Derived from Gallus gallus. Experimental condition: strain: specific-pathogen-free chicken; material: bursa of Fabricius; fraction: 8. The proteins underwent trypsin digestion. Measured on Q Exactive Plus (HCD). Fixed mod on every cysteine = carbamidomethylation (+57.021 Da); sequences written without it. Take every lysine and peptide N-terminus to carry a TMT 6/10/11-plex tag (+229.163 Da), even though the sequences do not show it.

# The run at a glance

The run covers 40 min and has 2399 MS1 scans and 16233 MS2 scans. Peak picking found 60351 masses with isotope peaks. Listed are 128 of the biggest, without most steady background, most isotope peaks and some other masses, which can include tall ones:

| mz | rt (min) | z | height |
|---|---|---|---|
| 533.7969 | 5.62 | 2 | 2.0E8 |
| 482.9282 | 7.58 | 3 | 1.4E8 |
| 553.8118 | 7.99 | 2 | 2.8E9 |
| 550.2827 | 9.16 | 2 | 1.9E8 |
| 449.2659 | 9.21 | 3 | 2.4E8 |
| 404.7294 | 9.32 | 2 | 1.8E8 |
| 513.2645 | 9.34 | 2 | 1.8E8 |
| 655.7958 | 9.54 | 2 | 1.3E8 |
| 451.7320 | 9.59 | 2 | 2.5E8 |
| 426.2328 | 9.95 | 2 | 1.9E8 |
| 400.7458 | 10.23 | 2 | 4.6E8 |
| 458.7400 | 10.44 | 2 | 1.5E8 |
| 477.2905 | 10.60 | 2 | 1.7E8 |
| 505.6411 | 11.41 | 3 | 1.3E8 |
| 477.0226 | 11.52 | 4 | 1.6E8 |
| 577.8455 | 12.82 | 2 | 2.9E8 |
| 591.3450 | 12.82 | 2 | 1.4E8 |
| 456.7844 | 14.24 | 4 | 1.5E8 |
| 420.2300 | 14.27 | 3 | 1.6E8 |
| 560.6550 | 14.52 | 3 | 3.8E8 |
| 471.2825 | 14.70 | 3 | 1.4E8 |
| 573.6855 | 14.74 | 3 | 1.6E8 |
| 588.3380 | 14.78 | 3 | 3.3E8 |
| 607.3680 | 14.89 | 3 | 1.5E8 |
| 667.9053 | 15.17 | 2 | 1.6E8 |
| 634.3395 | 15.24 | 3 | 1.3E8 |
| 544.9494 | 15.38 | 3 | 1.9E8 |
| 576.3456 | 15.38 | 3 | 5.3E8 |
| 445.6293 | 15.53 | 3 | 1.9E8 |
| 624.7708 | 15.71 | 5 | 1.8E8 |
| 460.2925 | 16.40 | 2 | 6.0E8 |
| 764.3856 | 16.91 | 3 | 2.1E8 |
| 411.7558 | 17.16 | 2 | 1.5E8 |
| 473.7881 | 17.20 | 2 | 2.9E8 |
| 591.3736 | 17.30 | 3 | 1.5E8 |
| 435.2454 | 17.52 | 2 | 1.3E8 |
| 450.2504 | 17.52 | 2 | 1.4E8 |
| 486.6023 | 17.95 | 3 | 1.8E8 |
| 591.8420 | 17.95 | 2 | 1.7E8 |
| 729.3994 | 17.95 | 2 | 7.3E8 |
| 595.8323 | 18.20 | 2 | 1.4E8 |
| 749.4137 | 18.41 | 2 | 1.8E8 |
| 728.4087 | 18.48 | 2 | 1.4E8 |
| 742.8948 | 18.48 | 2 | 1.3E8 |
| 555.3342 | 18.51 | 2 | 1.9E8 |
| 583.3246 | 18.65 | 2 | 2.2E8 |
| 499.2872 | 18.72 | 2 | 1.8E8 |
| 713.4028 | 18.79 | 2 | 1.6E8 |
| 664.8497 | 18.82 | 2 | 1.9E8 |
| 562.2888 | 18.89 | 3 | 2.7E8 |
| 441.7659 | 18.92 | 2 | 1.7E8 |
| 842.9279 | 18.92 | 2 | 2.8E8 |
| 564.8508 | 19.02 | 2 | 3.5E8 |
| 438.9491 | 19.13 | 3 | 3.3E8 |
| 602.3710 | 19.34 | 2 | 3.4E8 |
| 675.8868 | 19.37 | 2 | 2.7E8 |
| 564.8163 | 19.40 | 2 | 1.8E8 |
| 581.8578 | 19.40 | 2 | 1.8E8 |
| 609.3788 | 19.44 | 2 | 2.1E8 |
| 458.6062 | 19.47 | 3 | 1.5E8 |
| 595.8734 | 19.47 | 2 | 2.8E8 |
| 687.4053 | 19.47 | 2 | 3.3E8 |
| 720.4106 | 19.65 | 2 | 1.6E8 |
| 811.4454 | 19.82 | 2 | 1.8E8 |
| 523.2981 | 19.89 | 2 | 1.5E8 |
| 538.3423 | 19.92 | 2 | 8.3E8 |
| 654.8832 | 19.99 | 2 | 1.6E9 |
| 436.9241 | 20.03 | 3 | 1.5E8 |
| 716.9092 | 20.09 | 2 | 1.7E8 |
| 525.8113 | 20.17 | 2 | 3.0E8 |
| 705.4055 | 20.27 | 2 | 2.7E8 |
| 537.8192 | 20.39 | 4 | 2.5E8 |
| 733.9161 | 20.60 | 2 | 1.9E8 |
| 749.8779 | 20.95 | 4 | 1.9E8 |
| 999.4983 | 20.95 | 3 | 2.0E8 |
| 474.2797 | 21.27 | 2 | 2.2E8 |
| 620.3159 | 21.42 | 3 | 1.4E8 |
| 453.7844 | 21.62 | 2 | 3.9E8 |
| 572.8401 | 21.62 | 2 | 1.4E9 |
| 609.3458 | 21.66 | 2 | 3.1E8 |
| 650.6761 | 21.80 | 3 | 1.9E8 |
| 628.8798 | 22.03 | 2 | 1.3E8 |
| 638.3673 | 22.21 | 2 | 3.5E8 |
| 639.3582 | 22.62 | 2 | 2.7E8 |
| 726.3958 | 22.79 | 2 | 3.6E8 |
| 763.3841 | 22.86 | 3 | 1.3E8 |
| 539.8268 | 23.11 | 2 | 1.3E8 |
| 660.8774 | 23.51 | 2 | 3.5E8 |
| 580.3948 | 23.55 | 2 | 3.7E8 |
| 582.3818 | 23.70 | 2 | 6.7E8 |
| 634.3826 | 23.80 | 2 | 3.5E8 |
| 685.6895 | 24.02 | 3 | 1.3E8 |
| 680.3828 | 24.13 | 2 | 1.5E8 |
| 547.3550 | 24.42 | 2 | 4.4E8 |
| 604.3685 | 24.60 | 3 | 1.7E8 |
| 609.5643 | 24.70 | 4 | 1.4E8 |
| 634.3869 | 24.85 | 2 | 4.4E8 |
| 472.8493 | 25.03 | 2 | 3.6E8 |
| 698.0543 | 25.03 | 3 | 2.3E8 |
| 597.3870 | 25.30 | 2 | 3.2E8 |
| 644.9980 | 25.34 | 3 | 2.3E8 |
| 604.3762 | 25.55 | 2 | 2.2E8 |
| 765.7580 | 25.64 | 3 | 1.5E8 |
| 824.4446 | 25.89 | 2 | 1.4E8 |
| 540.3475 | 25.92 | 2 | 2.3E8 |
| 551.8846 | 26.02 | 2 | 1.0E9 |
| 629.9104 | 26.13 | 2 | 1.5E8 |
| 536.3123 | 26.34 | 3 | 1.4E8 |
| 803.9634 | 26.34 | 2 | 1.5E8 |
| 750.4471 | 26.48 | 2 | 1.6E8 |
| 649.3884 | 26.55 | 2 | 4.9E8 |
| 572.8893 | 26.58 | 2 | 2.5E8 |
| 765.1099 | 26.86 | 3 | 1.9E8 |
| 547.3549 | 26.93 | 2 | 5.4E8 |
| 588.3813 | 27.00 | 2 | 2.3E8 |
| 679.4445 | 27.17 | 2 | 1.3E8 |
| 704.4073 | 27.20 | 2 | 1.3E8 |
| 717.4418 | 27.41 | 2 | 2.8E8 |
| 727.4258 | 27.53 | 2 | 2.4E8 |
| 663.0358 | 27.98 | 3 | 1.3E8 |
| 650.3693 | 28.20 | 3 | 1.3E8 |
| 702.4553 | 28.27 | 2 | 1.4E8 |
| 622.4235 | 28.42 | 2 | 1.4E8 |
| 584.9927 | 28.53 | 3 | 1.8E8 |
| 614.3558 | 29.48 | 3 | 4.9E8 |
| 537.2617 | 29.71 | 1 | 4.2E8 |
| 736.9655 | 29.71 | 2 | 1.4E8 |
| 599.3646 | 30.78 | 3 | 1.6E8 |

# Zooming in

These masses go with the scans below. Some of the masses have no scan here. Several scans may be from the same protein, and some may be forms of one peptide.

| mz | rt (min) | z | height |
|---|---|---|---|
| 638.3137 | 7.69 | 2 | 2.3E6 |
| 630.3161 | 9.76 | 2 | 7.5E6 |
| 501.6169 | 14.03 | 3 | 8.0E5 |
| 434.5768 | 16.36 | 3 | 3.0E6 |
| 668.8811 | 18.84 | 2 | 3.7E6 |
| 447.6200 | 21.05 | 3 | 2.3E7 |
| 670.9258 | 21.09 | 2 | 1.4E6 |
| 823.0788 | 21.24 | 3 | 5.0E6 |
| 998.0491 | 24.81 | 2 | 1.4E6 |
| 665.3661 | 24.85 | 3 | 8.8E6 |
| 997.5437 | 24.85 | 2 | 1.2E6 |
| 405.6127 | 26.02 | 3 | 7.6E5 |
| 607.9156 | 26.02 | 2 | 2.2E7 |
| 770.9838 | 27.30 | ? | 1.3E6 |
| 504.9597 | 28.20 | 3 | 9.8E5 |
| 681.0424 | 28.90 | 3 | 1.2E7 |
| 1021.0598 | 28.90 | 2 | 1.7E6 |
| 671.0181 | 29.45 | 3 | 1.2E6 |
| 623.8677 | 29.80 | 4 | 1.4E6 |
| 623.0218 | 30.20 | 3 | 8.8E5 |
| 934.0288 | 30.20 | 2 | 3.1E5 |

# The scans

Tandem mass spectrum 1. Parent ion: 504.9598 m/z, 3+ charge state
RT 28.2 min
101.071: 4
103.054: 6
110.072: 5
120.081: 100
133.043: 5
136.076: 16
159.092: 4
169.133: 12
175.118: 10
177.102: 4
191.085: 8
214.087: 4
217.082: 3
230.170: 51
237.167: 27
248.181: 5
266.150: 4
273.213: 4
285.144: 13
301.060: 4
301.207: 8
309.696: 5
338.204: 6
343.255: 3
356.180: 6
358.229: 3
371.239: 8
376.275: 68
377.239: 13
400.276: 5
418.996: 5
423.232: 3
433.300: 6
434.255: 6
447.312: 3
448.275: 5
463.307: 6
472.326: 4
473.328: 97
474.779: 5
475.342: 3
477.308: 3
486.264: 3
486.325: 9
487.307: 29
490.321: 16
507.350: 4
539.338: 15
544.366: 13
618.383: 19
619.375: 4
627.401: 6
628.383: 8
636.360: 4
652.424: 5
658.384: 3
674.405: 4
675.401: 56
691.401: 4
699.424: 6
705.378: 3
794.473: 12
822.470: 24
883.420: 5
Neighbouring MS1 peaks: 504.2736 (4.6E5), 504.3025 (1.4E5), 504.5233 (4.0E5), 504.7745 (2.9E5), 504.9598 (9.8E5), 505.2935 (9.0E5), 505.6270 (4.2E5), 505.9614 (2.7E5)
Hits:
1. FLQGFM(ox)APK (very high)
Protein: Tyrosine-protein kinase BAZ1B (BAZ1B, A0A8V1AMK9)
Ion assignments:
* 101.071 = Q immonium
* 120.081 = F immonium
* 230.170 = cleaved tag
* 237.167 = y2²⁺
* 376.275 = y1
* 377.239 = b1
* 473.328 = y2
* 490.321 = b2
* 544.366 = y3
* 618.383 = b3
* 627.401 = y4-CH4SO
* 675.401 = b4
* 691.401 = y4
* 794.473 = a5
* 822.470 = b5

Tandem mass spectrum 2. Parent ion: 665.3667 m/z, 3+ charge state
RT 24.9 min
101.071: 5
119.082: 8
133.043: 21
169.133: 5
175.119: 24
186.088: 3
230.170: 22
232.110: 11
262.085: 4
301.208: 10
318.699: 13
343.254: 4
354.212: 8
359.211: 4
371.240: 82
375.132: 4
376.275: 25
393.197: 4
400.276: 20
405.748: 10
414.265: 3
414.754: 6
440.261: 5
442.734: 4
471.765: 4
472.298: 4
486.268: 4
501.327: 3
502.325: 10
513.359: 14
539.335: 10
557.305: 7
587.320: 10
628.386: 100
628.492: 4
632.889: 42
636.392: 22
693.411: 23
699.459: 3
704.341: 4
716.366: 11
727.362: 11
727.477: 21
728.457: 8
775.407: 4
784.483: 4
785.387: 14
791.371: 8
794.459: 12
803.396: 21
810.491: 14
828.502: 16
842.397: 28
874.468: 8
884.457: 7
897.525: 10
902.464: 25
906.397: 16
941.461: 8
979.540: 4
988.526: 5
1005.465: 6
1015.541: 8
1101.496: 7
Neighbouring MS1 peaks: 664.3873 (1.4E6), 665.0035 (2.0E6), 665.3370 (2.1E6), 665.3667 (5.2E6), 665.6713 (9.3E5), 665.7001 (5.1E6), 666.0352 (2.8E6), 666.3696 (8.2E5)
Hits:
1. EIDESVLGQTGPYK (very high)
Protein: Mitochondrial import inner membrane translocase subunit TIM44 (TIMM44, F1NU71)
Ion assignments:
* 101.071 = Q immonium
* 230.170 = cleaved tag
* 318.699 = y3²⁺
* 359.211 = b1
* 376.275 = y1
* 472.298 = b2
* 539.335 = y2
* 587.320 = b3
* 636.392 = y3
* 693.411 = y4
* 716.366 = b4
* 785.387 = b5-H2O
* 794.459 = y5
* 803.396 = b5
* 874.468 = a6
* 884.457 = b6-H2O
* 902.464 = b6
* 979.540 = y7
* 1015.541 = b7

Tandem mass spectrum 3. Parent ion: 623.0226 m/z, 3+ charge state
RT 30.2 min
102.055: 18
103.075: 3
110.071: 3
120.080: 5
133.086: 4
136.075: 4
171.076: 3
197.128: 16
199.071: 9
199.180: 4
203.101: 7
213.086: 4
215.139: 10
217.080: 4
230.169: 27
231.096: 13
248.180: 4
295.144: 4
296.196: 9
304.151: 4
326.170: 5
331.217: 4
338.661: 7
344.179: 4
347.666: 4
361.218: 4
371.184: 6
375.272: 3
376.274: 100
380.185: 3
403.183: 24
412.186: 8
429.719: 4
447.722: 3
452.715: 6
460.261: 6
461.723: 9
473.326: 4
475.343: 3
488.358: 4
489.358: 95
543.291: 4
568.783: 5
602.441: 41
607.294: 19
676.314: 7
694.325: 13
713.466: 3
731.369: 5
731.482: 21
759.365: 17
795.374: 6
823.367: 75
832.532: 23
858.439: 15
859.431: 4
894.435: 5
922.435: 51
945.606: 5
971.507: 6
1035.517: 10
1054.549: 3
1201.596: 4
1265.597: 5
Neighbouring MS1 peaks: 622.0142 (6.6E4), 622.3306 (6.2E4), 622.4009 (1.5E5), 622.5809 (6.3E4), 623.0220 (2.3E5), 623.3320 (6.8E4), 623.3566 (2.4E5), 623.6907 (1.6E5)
Hits:
1. TEM(ox)SEVLTEILK (very high)
Protein: Mitochondrial import inner membrane translocase subunit TIM44 (TIMM44, F1NU71)
Ion assignments:
* 102.055 = E immonium
* 197.128 = internal LT-H2O
* 199.071 = internal SE-H2O
* 203.101 = internal TE-CO
* 213.086 = internal TE-H2O
* 215.139 = internal LT
* 217.080 = internal SE
* 230.169 = cleaved tag
* 231.096 = internal TE
* 326.170 = internal LTE-H2O
* 331.217 = b1
* 344.179 = internal LTE
* 376.274 = y1
* 460.261 = b2
* 489.358 = y2
* 543.291 = b3-CH4SO
* 602.441 = y3
* 607.294 = b3
* 676.314 = b4-H2O
* 694.325 = b4
* 731.482 = y4
* 759.365 = b5-CH4SO
* 795.374 = a5
* 823.367 = b5
* 832.532 = y5
* 858.439 = b6-CH4SO
* 894.435 = a6
* 922.435 = b6
* 945.606 = y6
* 1035.517 = b7
* 1265.597 = b9

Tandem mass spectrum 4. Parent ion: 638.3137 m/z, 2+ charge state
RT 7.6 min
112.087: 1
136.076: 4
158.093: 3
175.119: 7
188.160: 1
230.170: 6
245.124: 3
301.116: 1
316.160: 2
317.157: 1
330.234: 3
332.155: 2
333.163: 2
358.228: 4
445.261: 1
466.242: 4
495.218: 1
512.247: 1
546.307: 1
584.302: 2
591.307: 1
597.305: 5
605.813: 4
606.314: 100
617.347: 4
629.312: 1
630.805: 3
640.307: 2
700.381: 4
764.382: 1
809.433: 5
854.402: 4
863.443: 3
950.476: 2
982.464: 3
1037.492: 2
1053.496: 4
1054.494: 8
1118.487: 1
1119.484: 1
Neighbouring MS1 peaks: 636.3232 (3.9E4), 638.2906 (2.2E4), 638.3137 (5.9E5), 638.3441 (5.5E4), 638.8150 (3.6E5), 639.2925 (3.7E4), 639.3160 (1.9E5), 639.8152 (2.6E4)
Hits:
1. QSTAM(ox)YSSR (very high)
Protein: Tyrosine-protein kinase BAZ1B (BAZ1B, A0A8V1AMK9)
Ion assignments:
* 112.087 = R-NH3 immonium
* 136.076 = Y immonium
* 158.093 = y1-NH3
* 175.119 = y1
* 230.170 = cleaved tag
* 245.124 = y2-NH3
* 330.234 = a1
* 332.155 = y3-NH3
* 358.228 = b1
* 445.261 = b2
* 495.218 = y4-NH3
* 512.247 = y4
* 546.307 = b3
* 606.314 = prec-CH4SO²⁺
* 617.347 = b4
* 629.312 = prec-H2O²⁺
* 700.381 = b5-CH4SO
* 764.382 = b5
* 854.402 = y8-CH4SO
* 863.443 = b6-CH4SO
* 950.476 = b7-CH4SO

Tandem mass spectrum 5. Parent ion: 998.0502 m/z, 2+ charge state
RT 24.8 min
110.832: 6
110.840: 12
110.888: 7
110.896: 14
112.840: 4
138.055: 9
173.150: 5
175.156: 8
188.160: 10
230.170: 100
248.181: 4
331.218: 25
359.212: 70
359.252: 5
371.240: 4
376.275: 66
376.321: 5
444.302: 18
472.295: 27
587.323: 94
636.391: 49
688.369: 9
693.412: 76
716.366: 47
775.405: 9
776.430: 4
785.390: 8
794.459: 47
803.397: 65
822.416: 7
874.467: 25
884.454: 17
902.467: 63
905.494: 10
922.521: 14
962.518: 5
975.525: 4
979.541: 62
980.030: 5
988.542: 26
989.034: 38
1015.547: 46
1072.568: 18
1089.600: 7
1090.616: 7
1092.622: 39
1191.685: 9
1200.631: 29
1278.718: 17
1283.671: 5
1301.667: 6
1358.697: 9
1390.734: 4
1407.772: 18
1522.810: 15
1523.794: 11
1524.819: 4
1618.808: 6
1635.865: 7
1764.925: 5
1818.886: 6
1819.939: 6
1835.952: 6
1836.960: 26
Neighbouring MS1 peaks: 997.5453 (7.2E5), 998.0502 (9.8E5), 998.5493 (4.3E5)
Hits:
1. EIDESVLGQTGPYK via the M+1 peak (very high)
Protein: Mitochondrial import inner membrane translocase subunit TIM44 (TIMM44, F1NU71)
Ion assignments:
* 230.170 = cleaved tag
* 331.218 = a1
* 359.212 = b1
* 359.252 = y1-NH3
* 376.275 = y1
* 444.302 = a2
* 472.295 = b2
* 587.323 = b3
* 636.391 = y3
* 688.369 = a4
* 693.412 = y4
* 716.366 = b4
* 775.405 = a5
* 785.390 = b5-H2O
* 794.459 = y5
* 803.397 = b5
* 874.467 = a6
* 884.454 = b6-H2O
* 902.467 = b6
* 905.494 = y6-NH3
* 922.521 = y6
* 962.518 = y7-NH3
* 979.541 = y7
* 988.542 = prec-H2O²⁺
* 989.034 = prec-NH3²⁺
* 1015.547 = b7
* 1072.568 = b8
* 1092.622 = y8
* 1191.685 = y9
* 1200.631 = b9
* 1278.718 = y10
* 1283.671 = b10-H2O
* 1301.667 = b10
* 1358.697 = b11
* 1390.734 = y11-NH3
* 1407.772 = y11
* 1618.808 = b13
* 1635.865 = y13

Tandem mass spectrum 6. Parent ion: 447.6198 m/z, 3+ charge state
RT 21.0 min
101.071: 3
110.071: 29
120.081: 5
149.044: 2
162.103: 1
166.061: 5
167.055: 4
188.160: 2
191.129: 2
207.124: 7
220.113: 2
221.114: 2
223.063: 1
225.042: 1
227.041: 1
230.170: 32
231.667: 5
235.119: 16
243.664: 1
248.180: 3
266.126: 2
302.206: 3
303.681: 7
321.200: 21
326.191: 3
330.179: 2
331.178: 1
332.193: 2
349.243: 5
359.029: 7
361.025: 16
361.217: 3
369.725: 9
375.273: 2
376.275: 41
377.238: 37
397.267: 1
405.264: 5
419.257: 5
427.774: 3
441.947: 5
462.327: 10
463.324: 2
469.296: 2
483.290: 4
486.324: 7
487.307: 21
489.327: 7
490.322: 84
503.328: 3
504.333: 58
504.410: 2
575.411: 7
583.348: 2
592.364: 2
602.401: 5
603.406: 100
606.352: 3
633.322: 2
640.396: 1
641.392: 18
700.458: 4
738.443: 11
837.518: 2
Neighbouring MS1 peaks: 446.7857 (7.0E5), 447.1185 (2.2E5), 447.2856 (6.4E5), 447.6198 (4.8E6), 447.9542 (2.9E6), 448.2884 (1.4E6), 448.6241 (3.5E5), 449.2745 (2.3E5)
Hits:
1. FILPHQK (very high)
Protein: Tyrosine-protein kinase BAZ1B (BAZ1B, A0A8V1AMK9)
Ion assignments:
* 101.071 = Q immonium
* 110.071 = H immonium
* 120.081 = F immonium
* 207.124 = internal PH-CO
* 230.170 = cleaved tag
* 235.119 = internal PH
* 266.126 = internal HQ
* 321.200 = y3²⁺
* 349.243 = a1
* 369.725 = y4²⁺
* 376.275 = y1
* 377.238 = b1
* 419.257 = b5²⁺
* 441.947 = prec-NH3³⁺
* 462.327 = a2
* 483.290 = b6²⁺
* 486.324 = y2-H2O
* 487.307 = y2-NH3
* 490.322 = b2
* 504.333 = y2
* 575.411 = a3
* 603.406 = b3
* 641.392 = y3
* 700.458 = b4
* 738.443 = y4
* 837.518 = b5

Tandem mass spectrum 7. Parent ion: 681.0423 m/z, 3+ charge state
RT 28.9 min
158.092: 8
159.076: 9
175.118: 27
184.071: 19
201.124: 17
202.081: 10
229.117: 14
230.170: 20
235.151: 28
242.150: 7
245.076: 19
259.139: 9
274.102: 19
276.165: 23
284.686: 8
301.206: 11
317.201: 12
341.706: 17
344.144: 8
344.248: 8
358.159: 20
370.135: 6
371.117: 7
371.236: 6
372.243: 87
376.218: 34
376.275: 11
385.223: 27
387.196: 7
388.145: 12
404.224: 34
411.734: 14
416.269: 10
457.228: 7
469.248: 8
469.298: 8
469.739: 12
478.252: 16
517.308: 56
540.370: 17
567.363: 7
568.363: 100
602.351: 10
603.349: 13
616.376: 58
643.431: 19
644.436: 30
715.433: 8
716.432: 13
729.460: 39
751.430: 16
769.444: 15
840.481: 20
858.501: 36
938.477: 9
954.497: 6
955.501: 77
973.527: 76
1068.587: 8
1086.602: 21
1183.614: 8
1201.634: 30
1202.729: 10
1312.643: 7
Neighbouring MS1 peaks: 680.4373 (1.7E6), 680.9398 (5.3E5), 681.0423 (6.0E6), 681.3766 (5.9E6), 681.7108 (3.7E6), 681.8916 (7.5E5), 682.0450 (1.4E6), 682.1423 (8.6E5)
Hits:
1. AAPVNSADIDELVLQTR (very high)
Protein: Tyrosine-protein kinase BAZ1B (BAZ1B, A0A8V1AMK9)
Ion assignments:
* 158.092 = y1-NH3
* 159.076 = internal SA
* 175.118 = y1
* 184.071 = internal NS-H2O
* 201.124 = internal DI-CO
* 202.081 = internal NS
* 229.117 = internal DI
* 230.170 = cleaved tag
* 242.150 = internal LQ
* 245.076 = internal DE
* 259.139 = y2-NH3
* 274.102 = internal SAD
* 276.165 = y2
* 301.206 = b1
* 344.144 = internal DID
* 344.248 = a2
* 358.159 = internal IDE
* 372.243 = b2
* 387.196 = y3-NH3
* 388.145 = internal NSAD
* 404.224 = y3
* 457.228 = internal DELV
* 469.298 = b3
* 517.308 = y4
* 540.370 = a4
* 568.363 = b4
* 616.376 = y5
* 729.460 = y6
* 751.430 = b6-H2O
* 769.444 = b6
* 840.481 = b7
* 858.501 = y7
* 938.477 = b8-NH3
* 955.501 = b8
* 973.527 = y8
* 1068.587 = b9
* 1086.602 = y9
* 1183.614 = b10
* 1201.634 = y10
* 1312.643 = b11

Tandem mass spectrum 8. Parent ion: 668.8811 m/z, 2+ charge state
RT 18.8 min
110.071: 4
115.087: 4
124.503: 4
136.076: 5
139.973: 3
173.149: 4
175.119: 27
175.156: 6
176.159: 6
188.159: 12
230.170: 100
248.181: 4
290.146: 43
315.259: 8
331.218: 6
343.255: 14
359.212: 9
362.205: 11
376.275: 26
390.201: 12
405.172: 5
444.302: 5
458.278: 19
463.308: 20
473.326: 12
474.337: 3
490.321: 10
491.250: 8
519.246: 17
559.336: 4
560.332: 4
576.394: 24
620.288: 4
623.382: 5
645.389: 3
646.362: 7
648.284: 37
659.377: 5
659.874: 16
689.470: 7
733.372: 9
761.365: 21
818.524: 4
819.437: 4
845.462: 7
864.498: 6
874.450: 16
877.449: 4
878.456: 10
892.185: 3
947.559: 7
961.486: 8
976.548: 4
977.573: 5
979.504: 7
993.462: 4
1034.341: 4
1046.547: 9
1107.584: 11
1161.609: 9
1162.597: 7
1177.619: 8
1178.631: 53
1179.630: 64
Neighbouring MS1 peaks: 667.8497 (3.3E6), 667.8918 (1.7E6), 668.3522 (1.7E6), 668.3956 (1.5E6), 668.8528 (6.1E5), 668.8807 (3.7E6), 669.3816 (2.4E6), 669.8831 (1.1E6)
Hits:
1. CEEILSK (very high)
Protein: Tyrosine-protein kinase BAZ1B (BAZ1B, A0A8V1AMK9)
Ion assignments:
* 230.170 = cleaved tag
* 362.205 = a1
* 376.275 = y1
* 390.201 = b1
* 463.308 = y2
* 491.250 = a2
* 519.246 = b2
* 576.394 = y3
* 620.288 = a3
* 648.284 = b3
* 659.874 = prec-H2O²⁺
* 689.470 = y4
* 733.372 = a4
* 761.365 = b4
* 818.524 = y5
* 874.450 = b5
* 947.559 = y6
* 961.486 = b6

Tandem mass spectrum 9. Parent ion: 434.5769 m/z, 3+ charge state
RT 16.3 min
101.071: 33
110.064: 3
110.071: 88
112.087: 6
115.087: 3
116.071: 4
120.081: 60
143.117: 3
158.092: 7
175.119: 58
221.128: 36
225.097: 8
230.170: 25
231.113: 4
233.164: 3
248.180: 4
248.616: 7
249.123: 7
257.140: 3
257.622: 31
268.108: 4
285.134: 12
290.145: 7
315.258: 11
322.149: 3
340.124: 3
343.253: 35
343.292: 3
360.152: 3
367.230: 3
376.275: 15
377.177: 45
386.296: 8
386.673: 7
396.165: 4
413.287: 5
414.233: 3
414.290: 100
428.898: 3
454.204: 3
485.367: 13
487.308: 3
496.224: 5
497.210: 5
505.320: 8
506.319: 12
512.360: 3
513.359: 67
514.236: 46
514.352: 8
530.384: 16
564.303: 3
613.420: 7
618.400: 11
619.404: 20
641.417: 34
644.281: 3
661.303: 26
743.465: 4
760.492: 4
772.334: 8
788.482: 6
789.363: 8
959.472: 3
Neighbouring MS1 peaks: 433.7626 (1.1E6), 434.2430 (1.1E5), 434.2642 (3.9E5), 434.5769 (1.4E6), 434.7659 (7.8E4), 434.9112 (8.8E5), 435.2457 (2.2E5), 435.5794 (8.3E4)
Hits:
1. IAVQFHSDR (very high)
Protein: matriptase (ST14, A0A8V1A0I1)
Ion assignments:
* 101.071 = Q immonium
* 110.071 = H immonium
* 112.087 = R-NH3 immonium
* 120.081 = F immonium
* 158.092 = y1-NH3
* 175.119 = y1
* 225.097 = internal HS
* 230.170 = cleaved tag
* 248.616 = y4-H2O²⁺
* 257.140 = internal FH-CO
* 257.622 = y4²⁺
* 285.134 = internal FH
* 290.145 = y2
* 315.258 = a1
* 322.149 = y5-H2O²⁺
* 340.124 = internal HSD
* 343.253 = b1
* 360.152 = y3-NH3
* 377.177 = y3
* 386.296 = a2
* 386.673 = y6-NH3²⁺
* 414.290 = b2
* 428.898 = prec-NH3³⁺
* 485.367 = a3
* 496.224 = y4-H2O
* 497.210 = y4-NH3
* 513.359 = b3
* 514.236 = y4
* 564.303 = b8²⁺
* 613.420 = a4
* 641.417 = b4
* 644.281 = y5-NH3
* 661.303 = y5
* 760.492 = a5
* 772.334 = y6-NH3
* 788.482 = b5
* 789.363 = y6
* 959.472 = y8

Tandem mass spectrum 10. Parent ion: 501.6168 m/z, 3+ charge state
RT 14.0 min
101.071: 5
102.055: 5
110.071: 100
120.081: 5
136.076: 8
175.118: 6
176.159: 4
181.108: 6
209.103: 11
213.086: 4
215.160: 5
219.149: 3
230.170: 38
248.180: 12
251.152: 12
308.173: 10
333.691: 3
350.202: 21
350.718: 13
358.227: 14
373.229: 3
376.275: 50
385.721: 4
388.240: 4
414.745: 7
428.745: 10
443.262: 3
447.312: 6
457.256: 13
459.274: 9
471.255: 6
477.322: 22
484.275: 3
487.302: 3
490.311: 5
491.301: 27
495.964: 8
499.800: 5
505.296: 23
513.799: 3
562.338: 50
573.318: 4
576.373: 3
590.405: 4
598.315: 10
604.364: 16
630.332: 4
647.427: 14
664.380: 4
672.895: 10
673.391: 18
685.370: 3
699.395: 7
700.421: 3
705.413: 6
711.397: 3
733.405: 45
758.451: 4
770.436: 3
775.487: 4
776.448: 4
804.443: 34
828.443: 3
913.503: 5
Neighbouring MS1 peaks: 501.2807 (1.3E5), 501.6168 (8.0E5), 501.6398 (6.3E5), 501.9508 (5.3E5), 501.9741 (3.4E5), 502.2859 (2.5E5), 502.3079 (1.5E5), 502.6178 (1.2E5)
Hits:
1. QFVEAHADK (very high)
Protein: NEDD4-binding protein 1 (N4BP1, Q5ZLE9)
Ion assignments:
* 101.071 = Q immonium
* 102.055 = E immonium
* 110.071 = H immonium
* 120.081 = F immonium
* 181.108 = internal AH-CO
* 209.103 = internal AH
* 230.170 = cleaved tag
* 350.202 = y4²⁺
* 358.227 = b1
* 376.275 = y1
* 385.721 = y5²⁺
* 471.255 = b6²⁺
* 491.301 = y2
* 505.296 = b2
* 562.338 = y3
* 576.373 = a3
* 604.364 = b3
* 699.395 = y4
* 705.413 = a4
* 733.405 = b4
* 770.436 = y5
* 776.448 = a5
* 804.443 = b5

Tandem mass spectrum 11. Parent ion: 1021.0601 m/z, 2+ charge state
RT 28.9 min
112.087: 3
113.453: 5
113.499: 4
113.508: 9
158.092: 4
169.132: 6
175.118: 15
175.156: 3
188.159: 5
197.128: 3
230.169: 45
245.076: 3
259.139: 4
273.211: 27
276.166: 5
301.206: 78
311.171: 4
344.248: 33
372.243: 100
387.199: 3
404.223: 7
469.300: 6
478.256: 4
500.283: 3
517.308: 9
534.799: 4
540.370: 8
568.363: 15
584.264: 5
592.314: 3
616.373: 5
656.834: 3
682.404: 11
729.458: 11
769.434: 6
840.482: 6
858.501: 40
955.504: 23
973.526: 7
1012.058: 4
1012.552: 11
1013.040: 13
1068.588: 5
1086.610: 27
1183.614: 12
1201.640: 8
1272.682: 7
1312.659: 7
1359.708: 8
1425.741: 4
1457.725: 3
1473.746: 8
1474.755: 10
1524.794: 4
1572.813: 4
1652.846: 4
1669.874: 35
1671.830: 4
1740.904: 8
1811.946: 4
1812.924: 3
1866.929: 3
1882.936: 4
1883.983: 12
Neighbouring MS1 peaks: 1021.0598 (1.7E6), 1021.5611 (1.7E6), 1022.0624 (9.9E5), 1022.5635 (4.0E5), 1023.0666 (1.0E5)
Same neutral mass as scan 7, at another charge and at about the same time. The peaks in common include that scan's y3, y4, y5, y6, y7, y8, y9 and y10.
Hits:
1. AAPVNSADIDELVLQTR (very high)
Protein: Tyrosine-protein kinase BAZ1B (BAZ1B, A0A8V1AMK9)
Ion assignments:
* 112.087 = R-NH3 immonium
* 158.092 = y1-NH3
* 169.132 = internal PV-CO
* 175.118 = y1
* 197.128 = internal PV
* 230.169 = cleaved tag
* 245.076 = internal DE
* 259.139 = y2-NH3
* 273.211 = a1
* 276.166 = y2
* 301.206 = b1
* 311.171 = internal PVN
* 344.248 = a2
* 372.243 = b2
* 387.199 = y3-NH3
* 404.223 = y3
* 469.300 = b3
* 478.256 = y8-H2O²⁺
* 500.283 = y4-NH3
* 517.308 = y4
* 534.799 = y9-H2O²⁺
* 540.370 = a4
* 568.363 = b4
* 584.264 = internal PVNSAD
* 592.314 = y10-H2O²⁺
* 616.373 = y5
* 682.404 = b5
* 729.458 = y6
* 769.434 = b6
* 840.482 = b7
* 858.501 = y7
* 955.504 = b8
* 973.526 = y8
* 1012.058 = prec-H2O²⁺
* 1012.552 = prec-NH3²⁺
* 1068.588 = b9
* 1086.610 = y9
* 1183.614 = b10
* 1201.640 = y10
* 1272.682 = y11
* 1312.659 = b11
* 1359.708 = y12
* 1425.741 = b12
* 1473.746 = y13
* 1474.755 = y13 13C
* 1524.794 = b13
* 1572.813 = y14
* 1652.846 = y15-NH3
* 1669.874 = y15
* 1740.904 = y16

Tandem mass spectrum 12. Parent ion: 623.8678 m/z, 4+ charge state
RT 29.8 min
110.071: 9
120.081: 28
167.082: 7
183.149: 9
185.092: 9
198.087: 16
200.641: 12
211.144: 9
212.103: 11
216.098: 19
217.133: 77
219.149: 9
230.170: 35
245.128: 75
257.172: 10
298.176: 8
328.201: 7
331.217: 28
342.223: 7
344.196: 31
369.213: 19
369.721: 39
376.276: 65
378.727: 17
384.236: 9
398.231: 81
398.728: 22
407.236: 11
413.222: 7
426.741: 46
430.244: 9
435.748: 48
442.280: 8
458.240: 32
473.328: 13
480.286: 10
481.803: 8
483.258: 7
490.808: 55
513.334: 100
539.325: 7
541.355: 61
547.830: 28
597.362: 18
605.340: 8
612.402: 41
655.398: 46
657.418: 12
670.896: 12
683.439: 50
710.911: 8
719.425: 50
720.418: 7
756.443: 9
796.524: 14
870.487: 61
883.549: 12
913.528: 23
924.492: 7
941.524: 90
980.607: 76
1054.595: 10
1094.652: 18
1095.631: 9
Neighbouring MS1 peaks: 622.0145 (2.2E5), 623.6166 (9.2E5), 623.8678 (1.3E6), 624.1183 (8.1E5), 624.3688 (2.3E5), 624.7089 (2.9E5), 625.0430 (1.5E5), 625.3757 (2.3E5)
Hits: unknown

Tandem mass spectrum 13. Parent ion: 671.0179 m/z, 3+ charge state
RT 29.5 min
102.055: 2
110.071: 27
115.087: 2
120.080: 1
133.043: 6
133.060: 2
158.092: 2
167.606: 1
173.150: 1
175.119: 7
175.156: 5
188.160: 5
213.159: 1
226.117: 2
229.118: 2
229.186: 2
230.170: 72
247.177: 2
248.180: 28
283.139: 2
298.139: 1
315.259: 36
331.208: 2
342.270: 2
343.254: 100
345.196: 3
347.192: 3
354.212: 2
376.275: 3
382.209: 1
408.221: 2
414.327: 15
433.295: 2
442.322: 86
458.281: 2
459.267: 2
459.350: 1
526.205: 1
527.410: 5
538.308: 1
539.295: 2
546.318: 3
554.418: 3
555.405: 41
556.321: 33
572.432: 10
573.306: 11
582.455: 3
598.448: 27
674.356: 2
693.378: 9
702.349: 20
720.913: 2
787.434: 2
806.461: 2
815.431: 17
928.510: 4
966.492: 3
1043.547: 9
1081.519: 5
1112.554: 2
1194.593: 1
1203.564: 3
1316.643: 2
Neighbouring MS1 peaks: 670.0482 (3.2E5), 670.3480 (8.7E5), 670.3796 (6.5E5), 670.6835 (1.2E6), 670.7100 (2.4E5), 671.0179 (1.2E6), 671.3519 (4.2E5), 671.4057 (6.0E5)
Hits:
1. DLDELIDCLHPQGVR via the M+2 peak (very high)
Protein: Tyrosine-protein kinase BAZ1B (BAZ1B, A0A8V1AMK9)
Ion assignments:
* 102.055 = E immonium
* 110.071 = H immonium
* 133.043 = C(cam) immonium
* 158.092 = y1-NH3
* 175.119 = y1
* 230.170 = cleaved tag
* 283.139 = internal PQG
* 331.208 = y3
* 345.196 = b1
* 347.192 = y6²⁺
* 382.209 = internal PQGV
* 458.281 = b2
* 459.267 = y4
* 526.205 = internal DCLH
* 539.295 = y5-NH3
* 556.321 = y5
* 573.306 = b3
* 674.356 = a4
* 693.378 = y6
* 702.349 = b4
* 787.434 = a5
* 806.461 = y7
* 815.431 = b5
* 928.510 = b6
* 966.492 = y8
* 1043.547 = b7
* 1081.519 = y9
* 1194.593 = y10
* 1203.564 = b8

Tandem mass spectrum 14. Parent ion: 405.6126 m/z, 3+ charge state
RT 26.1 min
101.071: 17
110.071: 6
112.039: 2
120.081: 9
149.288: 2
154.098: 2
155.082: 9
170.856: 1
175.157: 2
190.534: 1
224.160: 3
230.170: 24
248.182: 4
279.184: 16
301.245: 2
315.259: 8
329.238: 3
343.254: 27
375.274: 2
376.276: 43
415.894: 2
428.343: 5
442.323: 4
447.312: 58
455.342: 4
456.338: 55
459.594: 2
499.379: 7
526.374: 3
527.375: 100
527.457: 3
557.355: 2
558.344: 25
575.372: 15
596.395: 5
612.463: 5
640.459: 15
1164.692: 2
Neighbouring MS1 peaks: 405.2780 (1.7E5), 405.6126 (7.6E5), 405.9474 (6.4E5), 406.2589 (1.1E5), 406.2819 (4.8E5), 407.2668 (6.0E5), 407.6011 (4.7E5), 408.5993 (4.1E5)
Hits:
1. LLAIQAK (very high)
Protein: Tyrosine-protein kinase BAZ1B (BAZ1B, A0A8V1AMK9)
Ion assignments:
* 101.071 = Q immonium
* 224.160 = y2²⁺
* 230.170 = cleaved tag
* 315.259 = a1
* 343.254 = b1
* 376.276 = y1
* 428.343 = a2
* 447.312 = y2
* 456.338 = b2
* 499.379 = a3
* 527.375 = b3
* 558.344 = y3-NH3
* 575.372 = y3
* 612.463 = a4
* 640.459 = b4

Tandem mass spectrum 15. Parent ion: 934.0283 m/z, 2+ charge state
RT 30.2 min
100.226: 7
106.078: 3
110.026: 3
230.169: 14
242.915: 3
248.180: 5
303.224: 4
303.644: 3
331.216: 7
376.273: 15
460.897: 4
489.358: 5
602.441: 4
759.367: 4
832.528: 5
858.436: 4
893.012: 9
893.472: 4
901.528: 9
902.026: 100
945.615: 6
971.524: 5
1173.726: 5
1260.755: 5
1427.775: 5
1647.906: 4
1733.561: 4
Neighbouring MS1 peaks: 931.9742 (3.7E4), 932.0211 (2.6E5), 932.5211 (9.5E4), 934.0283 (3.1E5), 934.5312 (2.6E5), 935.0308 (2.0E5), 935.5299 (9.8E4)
Same neutral mass as scan 3, at another charge and at about the same time. Shared peaks include scan 3's b1, y1, y2, y3, y5 and y6.
Hits:
1. TEM(ox)SEVLTEILK (very high)
Protein: Mitochondrial import inner membrane translocase subunit TIM44 (TIMM44, F1NU71)
Ion assignments:
* 230.169 = cleaved tag
* 303.224 = a1
* 331.216 = b1
* 376.273 = y1
* 489.358 = y2
* 602.441 = y3
* 759.367 = b5-CH4SO
* 832.528 = y5
* 858.436 = b6-CH4SO
* 902.026 = prec-CH4SO²⁺
* 945.615 = y6
* 971.524 = b7-CH4SO
* 1173.726 = y8
* 1260.755 = y9
* 1427.775 = b11-CH4SO

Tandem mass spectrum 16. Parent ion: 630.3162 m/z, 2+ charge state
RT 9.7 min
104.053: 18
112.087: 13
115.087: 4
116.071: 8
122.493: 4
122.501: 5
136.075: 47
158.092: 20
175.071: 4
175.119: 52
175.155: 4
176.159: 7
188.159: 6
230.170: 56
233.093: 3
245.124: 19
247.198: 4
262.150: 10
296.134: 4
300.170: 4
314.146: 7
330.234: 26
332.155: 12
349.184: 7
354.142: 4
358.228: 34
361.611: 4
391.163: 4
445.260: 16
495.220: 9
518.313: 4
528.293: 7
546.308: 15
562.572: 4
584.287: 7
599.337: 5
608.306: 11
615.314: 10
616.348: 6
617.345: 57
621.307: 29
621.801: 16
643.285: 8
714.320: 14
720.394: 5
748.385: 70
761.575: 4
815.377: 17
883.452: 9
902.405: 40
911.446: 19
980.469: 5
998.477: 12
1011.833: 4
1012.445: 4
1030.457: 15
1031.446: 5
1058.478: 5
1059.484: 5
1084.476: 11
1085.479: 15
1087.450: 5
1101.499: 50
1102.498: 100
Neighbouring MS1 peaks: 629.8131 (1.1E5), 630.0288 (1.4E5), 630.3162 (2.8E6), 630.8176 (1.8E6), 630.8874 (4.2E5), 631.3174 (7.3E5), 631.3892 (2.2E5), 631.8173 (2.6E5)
Against scan 4, the neutral mass is about 16.00 Da lighter. Shared peaks include scan 4's b1, b2, b3, b4 and y1. Moved by the same mass: that scan's b5 to 748.385.
Hits:
1. QSTAMYSSR (very high)
Protein: Tyrosine-protein kinase BAZ1B (BAZ1B, A0A8V1AMK9)
Ion assignments:
* 104.053 = M immonium
* 112.087 = R-NH3 immonium
* 136.075 = Y immonium
* 158.092 = y1-NH3
* 175.071 = internal SS
* 175.119 = y1
* 230.170 = cleaved tag
* 245.124 = y2-NH3
* 262.150 = y2
* 330.234 = a1
* 332.155 = y3-NH3
* 349.184 = y3
* 358.228 = b1
* 391.163 = internal STAM
* 445.260 = b2
* 495.220 = y4-NH3
* 518.313 = a3
* 528.293 = b3-H2O
* 546.308 = b3
* 599.337 = b4-H2O
* 617.345 = b4
* 621.307 = prec-H2O²⁺
* 621.801 = prec-NH3²⁺
* 643.285 = y5
* 714.320 = y6
* 720.394 = a5
* 748.385 = b5
* 815.377 = y7
* 883.452 = a6
* 902.405 = y8
* 911.446 = b6
* 980.469 = b7-H2O
* 998.477 = b7

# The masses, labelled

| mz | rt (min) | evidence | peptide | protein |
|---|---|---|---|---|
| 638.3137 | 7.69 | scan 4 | QSTAM(ox)YSSR | BAZ1B |
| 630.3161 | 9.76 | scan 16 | QSTAMYSSR | BAZ1B |
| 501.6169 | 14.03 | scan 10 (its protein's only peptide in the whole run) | QFVEAHADK | N4BP1 (rests on one peptide) |
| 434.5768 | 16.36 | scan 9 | IAVQFHSDR | ST14 |
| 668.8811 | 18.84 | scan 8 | CEEILSK | BAZ1B |
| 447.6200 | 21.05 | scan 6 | FILPHQK | BAZ1B |
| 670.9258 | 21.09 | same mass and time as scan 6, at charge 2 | FILPHQK | BAZ1B |
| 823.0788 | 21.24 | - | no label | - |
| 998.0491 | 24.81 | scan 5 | EIDESVLGQTGPYK via the M+1 peak | TIMM44 |
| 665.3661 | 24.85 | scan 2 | EIDESVLGQTGPYK | TIMM44 |
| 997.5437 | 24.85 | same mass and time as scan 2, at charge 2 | EIDESVLGQTGPYK | TIMM44 |
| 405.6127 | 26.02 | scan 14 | LLAIQAK | BAZ1B |
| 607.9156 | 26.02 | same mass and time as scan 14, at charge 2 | LLAIQAK | BAZ1B |
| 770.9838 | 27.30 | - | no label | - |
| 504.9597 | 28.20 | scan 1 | FLQGFM(ox)APK | BAZ1B |
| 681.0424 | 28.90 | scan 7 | AAPVNSADIDELVLQTR | BAZ1B |
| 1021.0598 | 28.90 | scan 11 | AAPVNSADIDELVLQTR | BAZ1B |
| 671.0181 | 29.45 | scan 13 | DLDELIDCLHPQGVR via the M+2 peak | BAZ1B |
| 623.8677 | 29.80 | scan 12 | no label | - |
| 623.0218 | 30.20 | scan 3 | TEM(ox)SEVLTEILK | TIMM44 |
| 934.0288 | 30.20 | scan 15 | TEM(ox)SEVLTEILK | TIMM44 |

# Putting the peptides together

- Scans 1, 4, 6, 7, 8, 11, 13, 14 and 16: 7 peptides of Tyrosine-protein kinase BAZ1B (BAZ1B, A0A8V1AMK9). These scans cover residues 845-851, 935-941, 998-1012, 1107-1115, 1293-1301, 1322-1338 and 1351-1357 of its 1489 residues.
- Scans 2, 3, 5 and 15: 2 peptides of Mitochondrial import inner membrane translocase subunit TIM44 (TIMM44, F1NU71). These scans cover residues 188-201 and 293-304 of its 451 residues.